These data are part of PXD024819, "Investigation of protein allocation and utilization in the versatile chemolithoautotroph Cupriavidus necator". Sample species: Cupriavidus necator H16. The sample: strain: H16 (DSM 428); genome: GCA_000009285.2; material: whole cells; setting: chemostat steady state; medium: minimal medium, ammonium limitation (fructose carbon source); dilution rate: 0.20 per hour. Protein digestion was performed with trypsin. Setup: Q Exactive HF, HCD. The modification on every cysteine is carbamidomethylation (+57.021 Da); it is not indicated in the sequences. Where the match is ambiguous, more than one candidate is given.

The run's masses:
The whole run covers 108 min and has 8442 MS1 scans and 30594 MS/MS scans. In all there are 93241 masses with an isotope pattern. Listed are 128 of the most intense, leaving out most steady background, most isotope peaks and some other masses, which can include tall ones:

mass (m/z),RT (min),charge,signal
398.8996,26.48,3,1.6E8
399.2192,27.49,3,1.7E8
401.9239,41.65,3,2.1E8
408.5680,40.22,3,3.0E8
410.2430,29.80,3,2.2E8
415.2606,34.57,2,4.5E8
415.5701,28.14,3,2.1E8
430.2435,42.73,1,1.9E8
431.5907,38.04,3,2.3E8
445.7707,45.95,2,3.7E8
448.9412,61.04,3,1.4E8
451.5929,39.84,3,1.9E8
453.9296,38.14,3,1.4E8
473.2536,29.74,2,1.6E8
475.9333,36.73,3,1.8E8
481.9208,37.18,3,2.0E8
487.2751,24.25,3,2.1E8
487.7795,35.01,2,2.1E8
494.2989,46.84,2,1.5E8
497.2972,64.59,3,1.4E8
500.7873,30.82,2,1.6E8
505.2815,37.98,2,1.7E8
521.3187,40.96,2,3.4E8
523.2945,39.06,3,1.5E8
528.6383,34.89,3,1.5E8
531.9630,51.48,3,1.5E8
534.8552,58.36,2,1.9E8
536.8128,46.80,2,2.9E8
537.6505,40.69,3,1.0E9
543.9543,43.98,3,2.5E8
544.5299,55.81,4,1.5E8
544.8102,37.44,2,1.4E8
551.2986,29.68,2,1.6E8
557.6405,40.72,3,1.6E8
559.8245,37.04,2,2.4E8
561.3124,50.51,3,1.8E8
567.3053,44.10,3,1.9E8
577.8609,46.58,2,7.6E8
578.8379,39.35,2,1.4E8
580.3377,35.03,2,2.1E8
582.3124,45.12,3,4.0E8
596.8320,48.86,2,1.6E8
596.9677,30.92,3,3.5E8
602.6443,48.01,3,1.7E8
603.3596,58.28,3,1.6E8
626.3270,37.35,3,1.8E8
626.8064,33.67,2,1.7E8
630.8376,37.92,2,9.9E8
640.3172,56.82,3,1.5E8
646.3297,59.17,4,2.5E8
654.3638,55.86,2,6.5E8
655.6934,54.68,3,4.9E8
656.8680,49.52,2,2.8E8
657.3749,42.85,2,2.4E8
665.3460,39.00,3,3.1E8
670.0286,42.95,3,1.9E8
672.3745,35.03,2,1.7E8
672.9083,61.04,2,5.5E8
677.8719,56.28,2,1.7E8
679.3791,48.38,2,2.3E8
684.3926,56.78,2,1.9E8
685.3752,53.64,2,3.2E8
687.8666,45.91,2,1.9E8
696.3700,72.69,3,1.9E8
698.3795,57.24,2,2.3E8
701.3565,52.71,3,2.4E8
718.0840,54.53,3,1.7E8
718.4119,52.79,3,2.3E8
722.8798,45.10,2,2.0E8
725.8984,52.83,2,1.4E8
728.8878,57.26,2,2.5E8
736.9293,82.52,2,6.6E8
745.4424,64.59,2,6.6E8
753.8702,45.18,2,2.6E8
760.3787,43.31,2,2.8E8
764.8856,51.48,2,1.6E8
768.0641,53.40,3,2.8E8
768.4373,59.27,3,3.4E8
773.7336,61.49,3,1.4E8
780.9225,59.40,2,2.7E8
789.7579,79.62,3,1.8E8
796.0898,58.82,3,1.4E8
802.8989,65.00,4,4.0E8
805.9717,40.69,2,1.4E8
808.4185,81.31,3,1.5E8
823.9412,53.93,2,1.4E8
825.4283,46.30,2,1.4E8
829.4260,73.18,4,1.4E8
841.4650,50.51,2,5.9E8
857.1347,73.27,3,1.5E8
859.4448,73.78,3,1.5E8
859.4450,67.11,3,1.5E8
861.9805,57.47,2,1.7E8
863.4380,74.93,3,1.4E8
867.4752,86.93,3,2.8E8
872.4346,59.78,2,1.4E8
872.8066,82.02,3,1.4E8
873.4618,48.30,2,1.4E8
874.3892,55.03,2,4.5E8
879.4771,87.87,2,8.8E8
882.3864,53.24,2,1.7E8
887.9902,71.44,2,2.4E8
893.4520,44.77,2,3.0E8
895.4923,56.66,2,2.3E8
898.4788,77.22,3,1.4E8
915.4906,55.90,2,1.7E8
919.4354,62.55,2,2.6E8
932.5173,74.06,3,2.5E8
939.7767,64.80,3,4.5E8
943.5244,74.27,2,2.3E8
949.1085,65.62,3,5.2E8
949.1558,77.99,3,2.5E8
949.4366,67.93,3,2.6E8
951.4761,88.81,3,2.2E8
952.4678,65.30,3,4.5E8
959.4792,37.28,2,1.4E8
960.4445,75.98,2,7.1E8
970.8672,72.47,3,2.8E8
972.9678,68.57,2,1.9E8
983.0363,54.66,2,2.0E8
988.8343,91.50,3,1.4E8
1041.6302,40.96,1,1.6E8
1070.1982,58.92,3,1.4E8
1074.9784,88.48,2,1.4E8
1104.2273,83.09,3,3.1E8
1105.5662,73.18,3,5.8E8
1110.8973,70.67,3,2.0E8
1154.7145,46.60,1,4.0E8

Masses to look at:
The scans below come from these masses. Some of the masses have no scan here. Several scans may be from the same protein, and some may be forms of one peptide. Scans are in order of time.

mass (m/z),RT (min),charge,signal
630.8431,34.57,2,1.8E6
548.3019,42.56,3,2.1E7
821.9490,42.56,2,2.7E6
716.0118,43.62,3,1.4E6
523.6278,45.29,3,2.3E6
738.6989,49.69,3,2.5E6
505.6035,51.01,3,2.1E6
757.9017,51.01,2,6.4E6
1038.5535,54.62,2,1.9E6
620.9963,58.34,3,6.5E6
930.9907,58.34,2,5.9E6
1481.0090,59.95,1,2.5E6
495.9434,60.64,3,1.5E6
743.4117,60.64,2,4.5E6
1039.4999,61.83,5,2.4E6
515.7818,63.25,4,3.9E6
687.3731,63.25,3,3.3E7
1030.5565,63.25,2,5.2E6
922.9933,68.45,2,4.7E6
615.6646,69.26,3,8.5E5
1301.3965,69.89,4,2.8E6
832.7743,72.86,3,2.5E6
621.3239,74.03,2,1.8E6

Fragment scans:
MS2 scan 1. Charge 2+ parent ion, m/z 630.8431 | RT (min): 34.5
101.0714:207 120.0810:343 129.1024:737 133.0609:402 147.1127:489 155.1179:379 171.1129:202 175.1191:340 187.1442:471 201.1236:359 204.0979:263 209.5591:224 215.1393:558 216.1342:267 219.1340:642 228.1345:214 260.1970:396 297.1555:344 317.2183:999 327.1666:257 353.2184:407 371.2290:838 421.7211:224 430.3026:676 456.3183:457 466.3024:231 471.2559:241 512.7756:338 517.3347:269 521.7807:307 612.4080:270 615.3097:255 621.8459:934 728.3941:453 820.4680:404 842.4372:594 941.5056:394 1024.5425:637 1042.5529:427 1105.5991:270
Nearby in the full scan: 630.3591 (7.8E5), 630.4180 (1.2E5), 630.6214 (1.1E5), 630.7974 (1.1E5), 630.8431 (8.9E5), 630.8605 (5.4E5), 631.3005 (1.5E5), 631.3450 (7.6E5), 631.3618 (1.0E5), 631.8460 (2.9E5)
Assignment: SKAEQALNVTLS - 99%
Assignments:
219.1340 y(2)
216.1342 b(2)
615.3097 b(6)
728.3941 b(7)
842.4372 b(8)
421.7211 b(8)++
941.5056 b(9)
471.2559 b(9)++
1042.5529 b(10)
521.7807 b(10)++
201.1236 y(2)-H2O
1024.5425 b(10)-H2O
512.7756 b(10)-H2O++
101.0714 imm(Q)

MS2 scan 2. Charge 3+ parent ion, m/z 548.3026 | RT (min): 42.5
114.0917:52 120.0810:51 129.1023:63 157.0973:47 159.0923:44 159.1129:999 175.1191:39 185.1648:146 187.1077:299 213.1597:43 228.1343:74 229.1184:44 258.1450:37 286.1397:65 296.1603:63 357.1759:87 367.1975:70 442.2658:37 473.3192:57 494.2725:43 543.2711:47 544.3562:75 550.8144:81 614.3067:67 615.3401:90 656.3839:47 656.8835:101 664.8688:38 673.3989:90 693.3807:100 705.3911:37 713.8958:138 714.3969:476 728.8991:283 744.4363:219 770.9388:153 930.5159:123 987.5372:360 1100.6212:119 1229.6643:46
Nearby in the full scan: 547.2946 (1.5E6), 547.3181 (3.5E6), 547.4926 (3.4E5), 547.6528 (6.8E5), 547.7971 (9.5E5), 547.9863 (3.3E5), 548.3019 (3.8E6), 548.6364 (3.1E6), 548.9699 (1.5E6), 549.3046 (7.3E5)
Assignment: SVAGVELGWAEAGIRK - 99%
Assignments:
473.3192 y(4)
544.3562 y(5)
673.3989 y(6)
744.4363 y(7)
930.5159 y(8)
987.5372 y(9)
494.2725 y(9)++
1100.6212 y(10)
550.8144 y(10)++
1229.6643 y(11)
615.3401 y(11)++
664.8688 y(12)++
693.3807 y(13)++
728.8991 y(14)++
187.1077 b(2)
258.1450 b(3)
129.1023 y(1)-H2O
159.1129 a(2)
157.0973 GV internal
228.1343 VAG internal
229.1184 VE internal
286.1397 GVE internal
357.1759 AGVE internal
159.0923 imm(W)

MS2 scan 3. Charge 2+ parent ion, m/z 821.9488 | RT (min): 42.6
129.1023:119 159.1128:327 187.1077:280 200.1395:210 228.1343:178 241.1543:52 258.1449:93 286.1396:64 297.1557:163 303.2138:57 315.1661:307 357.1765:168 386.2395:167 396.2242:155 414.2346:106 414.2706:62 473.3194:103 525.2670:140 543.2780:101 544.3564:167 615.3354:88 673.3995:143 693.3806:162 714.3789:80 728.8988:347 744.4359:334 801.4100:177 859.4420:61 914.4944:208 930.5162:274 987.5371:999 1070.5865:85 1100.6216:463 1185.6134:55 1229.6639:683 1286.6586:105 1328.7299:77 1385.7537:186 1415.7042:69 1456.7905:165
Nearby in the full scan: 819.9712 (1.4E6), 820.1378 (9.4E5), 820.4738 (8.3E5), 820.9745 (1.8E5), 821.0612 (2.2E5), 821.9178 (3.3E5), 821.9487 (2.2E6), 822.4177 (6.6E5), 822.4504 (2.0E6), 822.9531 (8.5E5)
Same neutral mass as scan 2, in a different charge state and at about the same time. Recurring here: scan 2's y(7), y(8), y(9), y(10), y(11), y(11)++, y(13)++ and y(14)++.
Assignment: SVAGVELGWAEAGIRK - 99%
Assignments:
303.2138 y(2)
473.3194 y(4)
544.3564 y(5)
673.3995 y(6)
744.4359 y(7)
930.5162 y(8)
987.5371 y(9)
1100.6216 y(10)
1229.6639 y(11)
615.3354 y(11)++
1328.7299 y(12)
1385.7537 y(13)
693.3806 y(13)++
1456.7905 y(14)
728.8988 y(14)++
187.1077 b(2)
258.1449 b(3)
315.1661 b(4)
414.2346 b(5)
543.2780 b(6)
129.1023 y(1)-H2O
297.1557 b(4)-H2O
396.2242 b(5)-H2O
525.2670 b(6)-H2O
159.1128 a(2)
386.2395 a(5)
228.1343 VAG internal
286.1396 GVE internal
357.1765 AGVE internal

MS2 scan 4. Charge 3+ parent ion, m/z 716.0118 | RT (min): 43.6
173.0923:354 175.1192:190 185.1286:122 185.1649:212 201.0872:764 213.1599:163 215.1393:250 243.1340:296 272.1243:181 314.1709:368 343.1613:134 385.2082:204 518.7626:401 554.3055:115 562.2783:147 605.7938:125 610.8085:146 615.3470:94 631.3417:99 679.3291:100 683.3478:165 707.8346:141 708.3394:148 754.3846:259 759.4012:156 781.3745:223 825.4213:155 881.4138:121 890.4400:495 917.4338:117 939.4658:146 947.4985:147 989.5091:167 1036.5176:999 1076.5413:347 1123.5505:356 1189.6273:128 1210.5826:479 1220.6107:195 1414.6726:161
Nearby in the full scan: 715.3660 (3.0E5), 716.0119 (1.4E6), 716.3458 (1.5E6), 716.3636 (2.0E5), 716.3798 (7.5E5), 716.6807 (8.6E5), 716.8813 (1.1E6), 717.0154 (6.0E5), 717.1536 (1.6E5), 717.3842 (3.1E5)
Assignment: AEIAAEFGFSSPNAAEEHLR - 99%
Assignments:
175.1192 y(1)
554.3055 y(4)
683.3478 y(5)
754.3846 y(6)
825.4213 y(7)
939.4658 y(8)
1036.5176 y(9)
518.7626 y(9)++
1123.5505 y(10)
562.2783 y(10)++
1210.5826 y(11)
605.7938 y(11)++
679.3291 y(12)++
1414.6726 y(13)
707.8346 y(13)++
781.3745 y(14)++
881.4138 y(16)++
201.0872 b(2)
314.1709 b(3)
385.2082 b(4)
173.0923 a(2)
185.1286 IA internal
272.1243 AAE internal
708.3394 y(13)++ 13C
Probably co-isolated: ELLSVMQADQAVK, charge 2, m/z 716.38; its peaks: b(2) 243.1340, y(6) 631.3417, y(7) 759.4012, y(8) 890.4400, y(9) 989.5091, y(10) 1076.5413, y(11) 1189.6273

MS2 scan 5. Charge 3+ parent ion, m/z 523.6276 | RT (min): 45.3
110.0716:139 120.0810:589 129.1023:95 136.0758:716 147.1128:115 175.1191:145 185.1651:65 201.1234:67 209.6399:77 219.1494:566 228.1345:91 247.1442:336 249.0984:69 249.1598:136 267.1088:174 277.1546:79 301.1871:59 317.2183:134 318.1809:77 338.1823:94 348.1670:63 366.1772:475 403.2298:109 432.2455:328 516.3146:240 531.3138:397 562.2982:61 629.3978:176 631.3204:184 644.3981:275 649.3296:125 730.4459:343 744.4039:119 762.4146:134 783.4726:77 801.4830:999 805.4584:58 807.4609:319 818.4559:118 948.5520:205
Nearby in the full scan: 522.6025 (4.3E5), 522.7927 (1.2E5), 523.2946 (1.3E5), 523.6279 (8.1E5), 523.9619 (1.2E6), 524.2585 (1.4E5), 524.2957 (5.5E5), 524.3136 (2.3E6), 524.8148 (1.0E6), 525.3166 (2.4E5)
Assignment: EHVPVSIYLVN(+0.98)GIK - 99%
Assignments:
147.1128 y(1)
317.2183 y(3)
432.2455 y(4)
531.3138 y(5)
644.3981 y(6)
807.4609 y(7)
267.1088 b(2)
366.1772 b(3)
562.2982 b(5)
649.3296 b(6)
762.4146 b(7)
129.1023 y(1)-H2O
249.0984 b(2)-H2O
348.1670 b(3)-H2O
631.3204 b(6)-H2O
744.4039 b(7)-H2O
338.1823 a(3)
201.1234 SI internal
249.1598 IY-CO internal
277.1546 IY internal
110.0716 imm(H)
136.0758 imm(Y)

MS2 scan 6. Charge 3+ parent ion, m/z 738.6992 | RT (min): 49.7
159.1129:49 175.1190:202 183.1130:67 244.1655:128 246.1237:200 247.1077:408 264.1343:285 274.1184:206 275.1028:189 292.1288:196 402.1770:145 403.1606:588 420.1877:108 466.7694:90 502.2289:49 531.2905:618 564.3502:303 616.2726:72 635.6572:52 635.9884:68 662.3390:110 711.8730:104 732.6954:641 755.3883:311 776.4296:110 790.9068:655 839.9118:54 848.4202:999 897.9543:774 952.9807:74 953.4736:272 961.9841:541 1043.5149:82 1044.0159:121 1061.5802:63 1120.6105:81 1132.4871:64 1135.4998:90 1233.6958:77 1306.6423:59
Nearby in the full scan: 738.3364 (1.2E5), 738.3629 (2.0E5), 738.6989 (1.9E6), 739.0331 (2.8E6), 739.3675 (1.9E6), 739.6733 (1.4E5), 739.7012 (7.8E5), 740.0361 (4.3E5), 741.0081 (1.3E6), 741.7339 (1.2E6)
Assignment: QYQVDASVFDERPDYLLR - 99%
Assignments:
175.1190 y(1)
564.3502 y(4)
776.4296 y(6)
466.7694 y(7)++
1061.5802 y(8)
531.2905 y(8)++
662.3390 y(10)++
711.8730 y(11)++
755.3883 y(12)++
790.9068 y(13)++
848.4202 y(14)++
897.9543 y(15)++
961.9841 y(16)++
1043.5149 y(17)++
292.1288 b(2)
420.1877 b(3)
1306.6423 y(10)-NH3
839.9118 y(14)-NH3++
952.9807 y(16)-H2O++
953.4736 y(16)-NH3++
274.1184 b(2)-H2O
275.1028 b(2)-NH3
402.1770 b(3)-H2O
403.1606 b(3)-NH3
502.2289 b(4)-NH3
616.2726 b(5)-H2O
1135.4998 b(10)-H2O
264.1343 a(2)
732.6954 parent-H2O+++
1044.0159 y(17)++ 13C

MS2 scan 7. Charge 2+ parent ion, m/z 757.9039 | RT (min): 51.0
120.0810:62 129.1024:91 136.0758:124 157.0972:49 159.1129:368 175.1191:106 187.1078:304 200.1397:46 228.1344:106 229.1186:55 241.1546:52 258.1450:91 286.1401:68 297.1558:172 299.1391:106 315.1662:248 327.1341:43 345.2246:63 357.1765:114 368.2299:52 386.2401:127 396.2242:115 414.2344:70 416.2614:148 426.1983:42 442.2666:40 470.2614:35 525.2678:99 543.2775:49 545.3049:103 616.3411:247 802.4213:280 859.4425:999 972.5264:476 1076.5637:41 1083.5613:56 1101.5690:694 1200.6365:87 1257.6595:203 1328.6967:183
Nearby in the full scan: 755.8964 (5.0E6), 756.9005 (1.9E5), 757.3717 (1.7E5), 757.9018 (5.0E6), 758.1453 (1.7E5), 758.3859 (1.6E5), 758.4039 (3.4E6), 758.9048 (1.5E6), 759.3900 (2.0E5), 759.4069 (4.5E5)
Compared with scan 3, this peptide measures about 128.09 Da lighter. Recurring here: that scan's b(2), b(3), b(4), b(5) and b(6). Shifted by that mass: scan 3's y(2) to 175.1191 (y(1) here), y(4) to 345.2246 (y(3) here), y(5) to 416.2614 (y(4) here), y(6) to 545.3049 (y(5) here), y(7) to 616.3411 (y(6) here).
Assignment: SVAGVELGWAEAGIR - 99%
Assignments:
175.1191 y(1)
345.2246 y(3)
416.2614 y(4)
545.3049 y(5)
616.3411 y(6)
802.4213 y(7)
859.4425 y(8)
972.5264 y(9)
1101.5690 y(10)
1200.6365 y(11)
1257.6595 y(12)
1328.6967 y(13)
187.1078 b(2)
258.1450 b(3)
315.1662 b(4)
414.2344 b(5)
543.2775 b(6)
1083.5613 y(10)-H2O
297.1558 b(4)-H2O
396.2242 b(5)-H2O
525.2678 b(6)-H2O
159.1129 a(2)
386.2401 a(5)
129.1024 GV-CO internal
157.0972 GV internal
228.1344 VAG internal
229.1186 VE internal
286.1401 GVE internal
357.1765 AGVE internal

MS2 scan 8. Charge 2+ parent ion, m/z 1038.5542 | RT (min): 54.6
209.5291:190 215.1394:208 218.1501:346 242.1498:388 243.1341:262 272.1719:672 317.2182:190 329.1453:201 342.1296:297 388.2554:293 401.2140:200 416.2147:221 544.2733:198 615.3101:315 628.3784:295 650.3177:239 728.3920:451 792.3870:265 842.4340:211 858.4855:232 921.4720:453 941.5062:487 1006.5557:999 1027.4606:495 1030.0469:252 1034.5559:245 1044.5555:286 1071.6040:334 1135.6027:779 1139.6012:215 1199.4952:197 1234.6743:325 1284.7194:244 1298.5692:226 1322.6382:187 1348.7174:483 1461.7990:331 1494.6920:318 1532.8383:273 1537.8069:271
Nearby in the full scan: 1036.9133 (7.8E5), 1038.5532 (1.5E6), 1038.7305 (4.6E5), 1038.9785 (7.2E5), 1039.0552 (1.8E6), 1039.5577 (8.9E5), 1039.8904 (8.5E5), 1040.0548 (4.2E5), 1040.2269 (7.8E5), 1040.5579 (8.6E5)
Relative to scan 1, the neutral mass is about 815.42 Da heavier. Shared peaks include that scan's b(6), b(7), b(8) and b(9). Moved by the same mass: that scan's y(2) to 1034.5559 (y(10) here).
Assignment: SKAEQALNVTLSAIM(+15.99)DAVAK - 99%
Assignments:
218.1501 y(2)
317.2182 y(3)
388.2554 y(4)
650.3177 y(6)
921.4720 y(9)
1034.5559 y(10)
1135.6027 y(11)
1234.6743 y(12)
1348.7174 y(13)
1461.7990 y(14)
1532.8383 y(15)
416.2147 b(4)
544.2733 b(5)
615.3101 b(6)
728.3920 b(7)
842.4340 b(8)
941.5062 b(9)
1071.6040 y(11)-CH4SO
1284.7194 y(13)-CH4SO
1006.5557 parent-CH4SO++
1030.0469 parent-NH3++
215.1394 TL internal
242.1498 AVA internal
329.1453 AEQ internal

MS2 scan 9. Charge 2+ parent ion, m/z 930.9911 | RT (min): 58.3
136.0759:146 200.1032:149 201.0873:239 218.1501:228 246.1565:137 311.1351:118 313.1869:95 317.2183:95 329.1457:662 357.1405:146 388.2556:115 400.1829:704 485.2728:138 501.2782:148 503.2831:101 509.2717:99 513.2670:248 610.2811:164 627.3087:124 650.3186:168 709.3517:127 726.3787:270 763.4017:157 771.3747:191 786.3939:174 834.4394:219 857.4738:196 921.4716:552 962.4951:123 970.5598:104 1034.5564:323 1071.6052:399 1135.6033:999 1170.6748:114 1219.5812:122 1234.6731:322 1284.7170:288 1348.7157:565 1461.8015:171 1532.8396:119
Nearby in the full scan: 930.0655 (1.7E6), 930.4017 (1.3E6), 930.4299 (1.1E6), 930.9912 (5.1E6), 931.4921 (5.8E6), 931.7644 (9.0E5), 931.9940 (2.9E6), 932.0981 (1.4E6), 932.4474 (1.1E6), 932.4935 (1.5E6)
Compared with scan 8, the neutral mass is about 215.13 Da lighter. Shared peaks include scan 8's y(6), y(9), y(10), y(11), y(12), y(13), y(14) and y(15). Shifted by that mass: scan 8's b(4) to 201.0873 (b(2) here), b(5) to 329.1457 (b(3) here), b(6) to 400.1829 (b(4) here), b(7) to 513.2670 (b(5) here), b(8) to 627.3087 (b(6) here).
Assignment: AEQALNVTLSAIM(+15.99)DAVAK - 99%
Assignments:
218.1501 y(2)
317.2183 y(3)
388.2556 y(4)
503.2831 y(5)
650.3186 y(6)
763.4017 y(7)
834.4394 y(8)
921.4716 y(9)
1034.5564 y(10)
1135.6033 y(11)
1234.6731 y(12)
1348.7157 y(13)
1461.8015 y(14)
1532.8396 y(15)
201.0873 b(2)
329.1457 b(3)
400.1829 b(4)
513.2670 b(5)
627.3087 b(6)
726.3787 b(7)
485.2728 y(5)-H2O
857.4738 y(9)-CH4SO
970.5598 y(10)-CH4SO
509.2717 y(10)-NH3++
1071.6052 y(11)-CH4SO
1170.6748 y(12)-CH4SO
1284.7170 y(13)-CH4SO
311.1351 b(3)-H2O
610.2811 b(6)-NH3
709.3517 b(7)-NH3
200.1032 QA internal
313.1869 QAL internal

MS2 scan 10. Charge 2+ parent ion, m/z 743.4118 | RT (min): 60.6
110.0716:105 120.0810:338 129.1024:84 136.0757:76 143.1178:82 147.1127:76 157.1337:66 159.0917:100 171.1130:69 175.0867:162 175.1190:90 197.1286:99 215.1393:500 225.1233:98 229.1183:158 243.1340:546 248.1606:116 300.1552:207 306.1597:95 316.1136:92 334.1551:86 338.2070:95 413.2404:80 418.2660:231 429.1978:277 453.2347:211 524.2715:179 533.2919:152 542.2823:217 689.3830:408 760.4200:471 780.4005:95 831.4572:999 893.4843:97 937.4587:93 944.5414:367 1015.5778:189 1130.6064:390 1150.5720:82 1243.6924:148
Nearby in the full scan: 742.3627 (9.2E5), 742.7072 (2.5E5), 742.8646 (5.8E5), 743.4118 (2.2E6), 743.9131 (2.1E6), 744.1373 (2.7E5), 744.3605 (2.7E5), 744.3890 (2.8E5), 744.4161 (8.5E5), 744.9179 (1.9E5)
Assignment: ELIDAIAAGVDGLTK - 99%
Assignments:
147.1127 y(1)
248.1606 y(2)
418.2660 y(4)
533.2919 y(5)
689.3830 y(7)
760.4200 y(8)
831.4572 y(9)
944.5414 y(10)
1015.5778 y(11)
1130.6064 y(12)
1243.6924 y(13)
243.1340 b(2)
542.2823 b(5)
129.1024 y(1)-H2O
225.1233 b(2)-H2O
338.2070 b(3)-H2O
453.2347 b(4)-H2O
524.2715 b(5)-H2O
215.1393 a(2)
143.1178 GL-CO internal
171.1130 GL internal
229.1183 ID internal
300.1552 IDA internal
413.2404 LIDA internal

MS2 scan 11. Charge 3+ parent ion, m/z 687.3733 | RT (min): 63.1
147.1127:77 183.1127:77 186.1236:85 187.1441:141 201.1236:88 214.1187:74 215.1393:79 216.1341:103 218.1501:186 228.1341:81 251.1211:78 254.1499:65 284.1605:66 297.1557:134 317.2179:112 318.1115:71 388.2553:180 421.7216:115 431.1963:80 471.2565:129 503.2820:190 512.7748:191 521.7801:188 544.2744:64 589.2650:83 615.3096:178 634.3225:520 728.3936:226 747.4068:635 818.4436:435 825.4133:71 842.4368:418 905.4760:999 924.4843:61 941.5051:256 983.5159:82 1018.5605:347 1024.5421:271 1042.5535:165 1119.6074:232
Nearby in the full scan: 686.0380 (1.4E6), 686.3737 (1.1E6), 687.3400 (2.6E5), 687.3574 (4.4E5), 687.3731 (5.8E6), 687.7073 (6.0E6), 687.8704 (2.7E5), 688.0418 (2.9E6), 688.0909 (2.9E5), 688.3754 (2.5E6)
Compared with scan 8, the neutral mass is about 16.00 Da lighter. Recurring here: that scan's b(5), b(6), b(7), b(8), b(9), y(2), y(3) and y(4). Shifted by that mass: that scan's y(6) to 634.3225, y(9) to 905.4760, y(10) to 1018.5605, y(11) to 1119.6074.
Assignment: SKAEQALNVTLSAIMDAVAK - 99%
Assignments:
147.1127 y(1)
218.1501 y(2)
317.2179 y(3)
388.2553 y(4)
503.2820 y(5)
634.3225 y(6)
747.4068 y(7)
818.4436 y(8)
905.4760 y(9)
1018.5605 y(10)
1119.6074 y(11)
216.1341 b(2)
544.2744 b(5)
615.3096 b(6)
728.3936 b(7)
842.4368 b(8)
421.7216 b(8)++
941.5051 b(9)
471.2565 b(9)++
1042.5535 b(10)
521.7801 b(10)++
201.1236 y(2)-NH3
825.4133 b(8)-NH3
924.4843 b(9)-NH3
1024.5421 b(10)-H2O
512.7748 b(10)-H2O++
186.1236 NV-CO internal
187.1441 TL-CO internal
214.1187 NV internal
215.1393 TL internal
228.1341 LN internal
318.1115 MDA internal
431.1963 AIMD internal

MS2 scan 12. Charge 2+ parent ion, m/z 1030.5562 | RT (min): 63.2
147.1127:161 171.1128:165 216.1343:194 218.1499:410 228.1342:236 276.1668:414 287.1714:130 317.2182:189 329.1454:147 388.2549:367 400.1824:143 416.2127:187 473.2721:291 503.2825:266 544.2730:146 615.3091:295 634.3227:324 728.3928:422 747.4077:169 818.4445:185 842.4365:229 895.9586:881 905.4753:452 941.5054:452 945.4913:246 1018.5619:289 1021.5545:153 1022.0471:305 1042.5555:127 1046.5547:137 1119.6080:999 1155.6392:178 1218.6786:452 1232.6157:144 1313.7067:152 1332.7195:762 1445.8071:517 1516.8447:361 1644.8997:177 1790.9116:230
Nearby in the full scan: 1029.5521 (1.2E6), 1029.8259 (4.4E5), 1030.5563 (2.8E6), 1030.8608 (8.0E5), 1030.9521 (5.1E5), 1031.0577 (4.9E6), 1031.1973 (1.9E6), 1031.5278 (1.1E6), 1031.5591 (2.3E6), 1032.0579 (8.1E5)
Same neutral mass as scan 11, in a different charge state and at about the same time. Shared peaks include that scan's y(4), y(5), y(6), y(7), y(8), y(9), y(10) and y(11).
Assignment: SKAEQALNVTLSAIMDAVAK - 99%
Assignments:
147.1127 y(1)
218.1499 y(2)
317.2182 y(3)
388.2549 y(4)
503.2825 y(5)
634.3227 y(6)
747.4077 y(7)
818.4445 y(8)
905.4753 y(9)
1018.5619 y(10)
1119.6080 y(11)
1218.6786 y(12)
1332.7195 y(13)
1445.8071 y(14)
1516.8447 y(15)
1644.8997 y(16)
216.1343 b(2)
287.1714 b(3)
416.2127 b(4)
544.2730 b(5)
615.3091 b(6)
728.3928 b(7)
842.4365 b(8)
941.5054 b(9)
1042.5555 b(10)
1155.6392 b(11)
1313.7067 b(13)
1021.5545 parent-H2O++
1022.0471 parent-NH3++
171.1128 AV internal
228.1342 LN internal
329.1454 AEQ internal
400.1824 AEQA internal

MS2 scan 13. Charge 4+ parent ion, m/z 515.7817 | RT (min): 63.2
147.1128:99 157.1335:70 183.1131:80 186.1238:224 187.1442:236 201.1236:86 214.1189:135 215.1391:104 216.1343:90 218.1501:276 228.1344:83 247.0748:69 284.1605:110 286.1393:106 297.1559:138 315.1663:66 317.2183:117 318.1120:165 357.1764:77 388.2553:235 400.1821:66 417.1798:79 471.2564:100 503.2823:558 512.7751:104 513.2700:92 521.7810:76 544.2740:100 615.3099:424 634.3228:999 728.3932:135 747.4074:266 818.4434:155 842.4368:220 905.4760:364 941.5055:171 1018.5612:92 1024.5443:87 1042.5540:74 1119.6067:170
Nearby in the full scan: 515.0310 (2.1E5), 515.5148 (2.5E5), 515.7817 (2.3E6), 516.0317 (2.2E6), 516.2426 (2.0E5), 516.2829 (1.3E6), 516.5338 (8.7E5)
Same neutral mass as scan 12, in a different charge state and at about the same time. The peaks in common include scan 12's y(4), y(5), y(6), y(7), y(8), y(9), y(10) and y(11).
Assignment: SKAEQALNVTLSAIMDAVAK - 99%
Assignments:
147.1128 y(1)
218.1501 y(2)
317.2183 y(3)
388.2553 y(4)
503.2823 y(5)
634.3228 y(6)
747.4074 y(7)
818.4434 y(8)
905.4760 y(9)
1018.5612 y(10)
1119.6067 y(11)
216.1343 b(2)
544.2740 b(5)
615.3099 b(6)
728.3932 b(7)
842.4368 b(8)
941.5055 b(9)
471.2564 b(9)++
1042.5540 b(10)
521.7810 b(10)++
201.1236 y(2)-NH3
1024.5443 b(10)-H2O
512.7751 b(10)-H2O++
513.2700 b(10)-NH3++
186.1238 NV-CO internal
187.1442 TL-CO internal
214.1189 NV internal
215.1391 TL internal
228.1344 LN internal
247.0748 MD internal
286.1393 DAV internal
297.1559 NVT-H2O internal
315.1663 NVT internal
318.1120 MDA internal
357.1764 DAVA internal
400.1821 AEQA internal
417.1798 MDAV internal

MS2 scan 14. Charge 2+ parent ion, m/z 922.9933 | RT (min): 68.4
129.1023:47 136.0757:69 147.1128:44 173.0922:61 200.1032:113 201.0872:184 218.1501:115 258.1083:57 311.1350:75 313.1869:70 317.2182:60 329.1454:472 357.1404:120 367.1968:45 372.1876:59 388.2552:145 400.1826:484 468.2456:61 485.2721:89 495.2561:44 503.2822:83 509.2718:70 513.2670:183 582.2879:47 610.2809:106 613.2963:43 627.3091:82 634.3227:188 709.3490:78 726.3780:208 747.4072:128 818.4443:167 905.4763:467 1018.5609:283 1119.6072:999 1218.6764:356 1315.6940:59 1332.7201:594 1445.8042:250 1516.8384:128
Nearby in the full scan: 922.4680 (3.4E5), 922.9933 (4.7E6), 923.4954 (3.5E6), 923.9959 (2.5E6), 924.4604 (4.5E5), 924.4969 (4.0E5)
Relative to scan 9, the neutral mass is about 16.00 Da lighter. Shared peaks include scan 9's b(4), b(5), b(6), b(7), y(2), y(3), y(4) and y(5). Shifted by that mass: scan 9's y(6) to 634.3227, y(7) to 747.4072, y(8) to 818.4443, y(9) to 905.4763, y(10) to 1018.5609.
Assignment: AEQALNVTLSAIMDAVAK - 99%
Assignments:
147.1128 y(1)
218.1501 y(2)
317.2182 y(3)
388.2552 y(4)
503.2822 y(5)
634.3227 y(6)
747.4072 y(7)
818.4443 y(8)
905.4763 y(9)
1018.5609 y(10)
1119.6072 y(11)
1218.6764 y(12)
1332.7201 y(13)
1445.8042 y(14)
1516.8384 y(15)
201.0872 b(2)
329.1454 b(3)
400.1826 b(4)
513.2670 b(5)
627.3091 b(6)
726.3780 b(7)
129.1023 y(1)-H2O
485.2721 y(5)-H2O
1315.6940 y(13)-NH3
311.1350 b(3)-H2O
495.2561 b(5)-H2O
610.2809 b(6)-NH3
709.3490 b(7)-NH3
173.0922 a(2)
372.1876 a(4)
200.1032 QA internal
258.1083 EQ internal
313.1869 QAL internal

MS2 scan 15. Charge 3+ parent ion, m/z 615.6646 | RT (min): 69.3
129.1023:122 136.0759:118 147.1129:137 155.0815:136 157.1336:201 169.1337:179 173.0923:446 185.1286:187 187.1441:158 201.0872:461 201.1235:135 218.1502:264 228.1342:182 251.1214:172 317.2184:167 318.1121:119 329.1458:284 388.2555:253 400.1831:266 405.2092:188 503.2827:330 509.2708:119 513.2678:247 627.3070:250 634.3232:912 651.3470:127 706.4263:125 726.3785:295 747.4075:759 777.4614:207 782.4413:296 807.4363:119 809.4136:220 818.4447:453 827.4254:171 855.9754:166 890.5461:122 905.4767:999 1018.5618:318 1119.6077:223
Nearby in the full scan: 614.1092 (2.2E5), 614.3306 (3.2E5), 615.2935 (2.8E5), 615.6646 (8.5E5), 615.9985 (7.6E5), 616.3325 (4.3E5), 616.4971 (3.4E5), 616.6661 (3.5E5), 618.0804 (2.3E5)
The same neutral mass as scan 14, at another charge. The peaks in common include that scan's y(4), y(5), y(6), y(7), y(8), y(9), y(10) and y(11).
Assignment: AEQALNVTLSAIMDAVAK - 99%
Assignments:
147.1129 y(1)
218.1502 y(2)
317.2184 y(3)
388.2555 y(4)
503.2827 y(5)
634.3232 y(6)
747.4075 y(7)
818.4447 y(8)
905.4767 y(9)
1018.5618 y(10)
1119.6077 y(11)
201.0872 b(2)
329.1458 b(3)
400.1831 b(4)
513.2678 b(5)
627.3070 b(6)
726.3785 b(7)
827.4254 b(8)
129.1023 y(1)-H2O
201.1235 y(2)-NH3
809.4136 b(8)-H2O
173.0923 a(2)
157.1336 AL-CO internal
185.1286 AL internal
228.1342 LN internal
318.1121 MDA internal

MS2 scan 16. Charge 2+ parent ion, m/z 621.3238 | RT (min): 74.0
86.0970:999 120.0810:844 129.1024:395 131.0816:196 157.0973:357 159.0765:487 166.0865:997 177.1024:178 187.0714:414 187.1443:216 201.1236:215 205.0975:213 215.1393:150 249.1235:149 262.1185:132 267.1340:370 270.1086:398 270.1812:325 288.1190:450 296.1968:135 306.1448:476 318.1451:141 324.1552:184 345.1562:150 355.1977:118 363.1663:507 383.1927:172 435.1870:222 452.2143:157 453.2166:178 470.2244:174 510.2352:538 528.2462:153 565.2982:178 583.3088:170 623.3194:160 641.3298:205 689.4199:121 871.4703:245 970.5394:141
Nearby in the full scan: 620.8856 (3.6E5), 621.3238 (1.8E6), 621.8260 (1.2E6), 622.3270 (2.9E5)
Assignment: GETLSLIGFGTF - 99%
Assignments:
166.0865 y(1)
267.1340 y(2)
324.1552 y(3)
528.2462 y(5)
641.3298 y(6)
187.0714 b(2)
288.1190 b(3)
249.1235 y(2)-H2O
306.1448 y(3)-H2O
453.2166 y(4)-H2O
510.2352 y(5)-H2O
623.3194 y(6)-H2O
270.1086 b(3)-H2O
383.1927 b(4)-H2O
470.2244 b(5)-H2O
583.3088 b(6)-H2O
159.0765 a(2)
177.1024 GF-CO internal
187.1443 TL-CO internal
201.1236 LS internal
205.0975 GF internal
215.1393 TL internal
262.1185 GFG internal
363.1663 GFGT internal
86.0970 imm(L/I)
120.0810 imm(F)

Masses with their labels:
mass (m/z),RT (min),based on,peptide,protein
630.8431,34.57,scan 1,SKAEQALNVTLS,hupB2
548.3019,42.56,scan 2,SVAGVELGWAEAGIRK,argJ
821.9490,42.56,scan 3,SVAGVELGWAEAGIRK,argJ
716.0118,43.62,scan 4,AEIAAEFGFSSPNAAEEHLR,lexA
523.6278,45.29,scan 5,EHVPVSIYLVN(+0.98)GIK,hfq
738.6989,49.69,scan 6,QYQVDASVFDERPDYLLR,lexA
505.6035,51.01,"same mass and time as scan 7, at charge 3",SVAGVELGWAEAGIR,argJ
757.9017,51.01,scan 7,SVAGVELGWAEAGIR,argJ
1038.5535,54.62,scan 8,SKAEQALNVTLSAIM(+15.99)DAVAK,hupB2
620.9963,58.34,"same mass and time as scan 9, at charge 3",AEQALNVTLSAIM(+15.99)DAVAK,hupB2
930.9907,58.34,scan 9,AEQALNVTLSAIM(+15.99)DAVAK,hupB2
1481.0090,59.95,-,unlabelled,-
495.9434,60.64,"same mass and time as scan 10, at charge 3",ELIDAIAAGVDGLTK,hupB2
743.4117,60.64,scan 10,ELIDAIAAGVDGLTK,hupB2
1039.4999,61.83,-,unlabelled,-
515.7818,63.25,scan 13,SKAEQALNVTLSAIMDAVAK,hupB2
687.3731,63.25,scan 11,SKAEQALNVTLSAIMDAVAK,hupB2
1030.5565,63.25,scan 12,SKAEQALNVTLSAIMDAVAK,hupB2
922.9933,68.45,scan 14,AEQALNVTLSAIMDAVAK,hupB2
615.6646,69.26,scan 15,AEQALNVTLSAIMDAVAK,hupB2
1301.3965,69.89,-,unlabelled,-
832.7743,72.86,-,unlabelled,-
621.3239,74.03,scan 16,GETLSLIGFGTF,hupB2

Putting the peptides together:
- Scans 1, 8, 9, 10, 11, 12, 13, 14, 15 and 16: 5 peptides of DNA-binding protein HU family (hupB2, Q0K5I0). These scans cover residues 5-51 of its 92 residues.
- Scans 2, 3 and 7: 2 peptides of Arginine biosynthesis bifunctional protein ArgJ (argJ, Q0K6N4). These scans cover residues 15-30 of its 408 residues.
- Scans 4 and 6: 2 peptides of LexA repressor (lexA, Q0K9E3). These scans cover residues 29-48 and 114-131 of its 217 residues.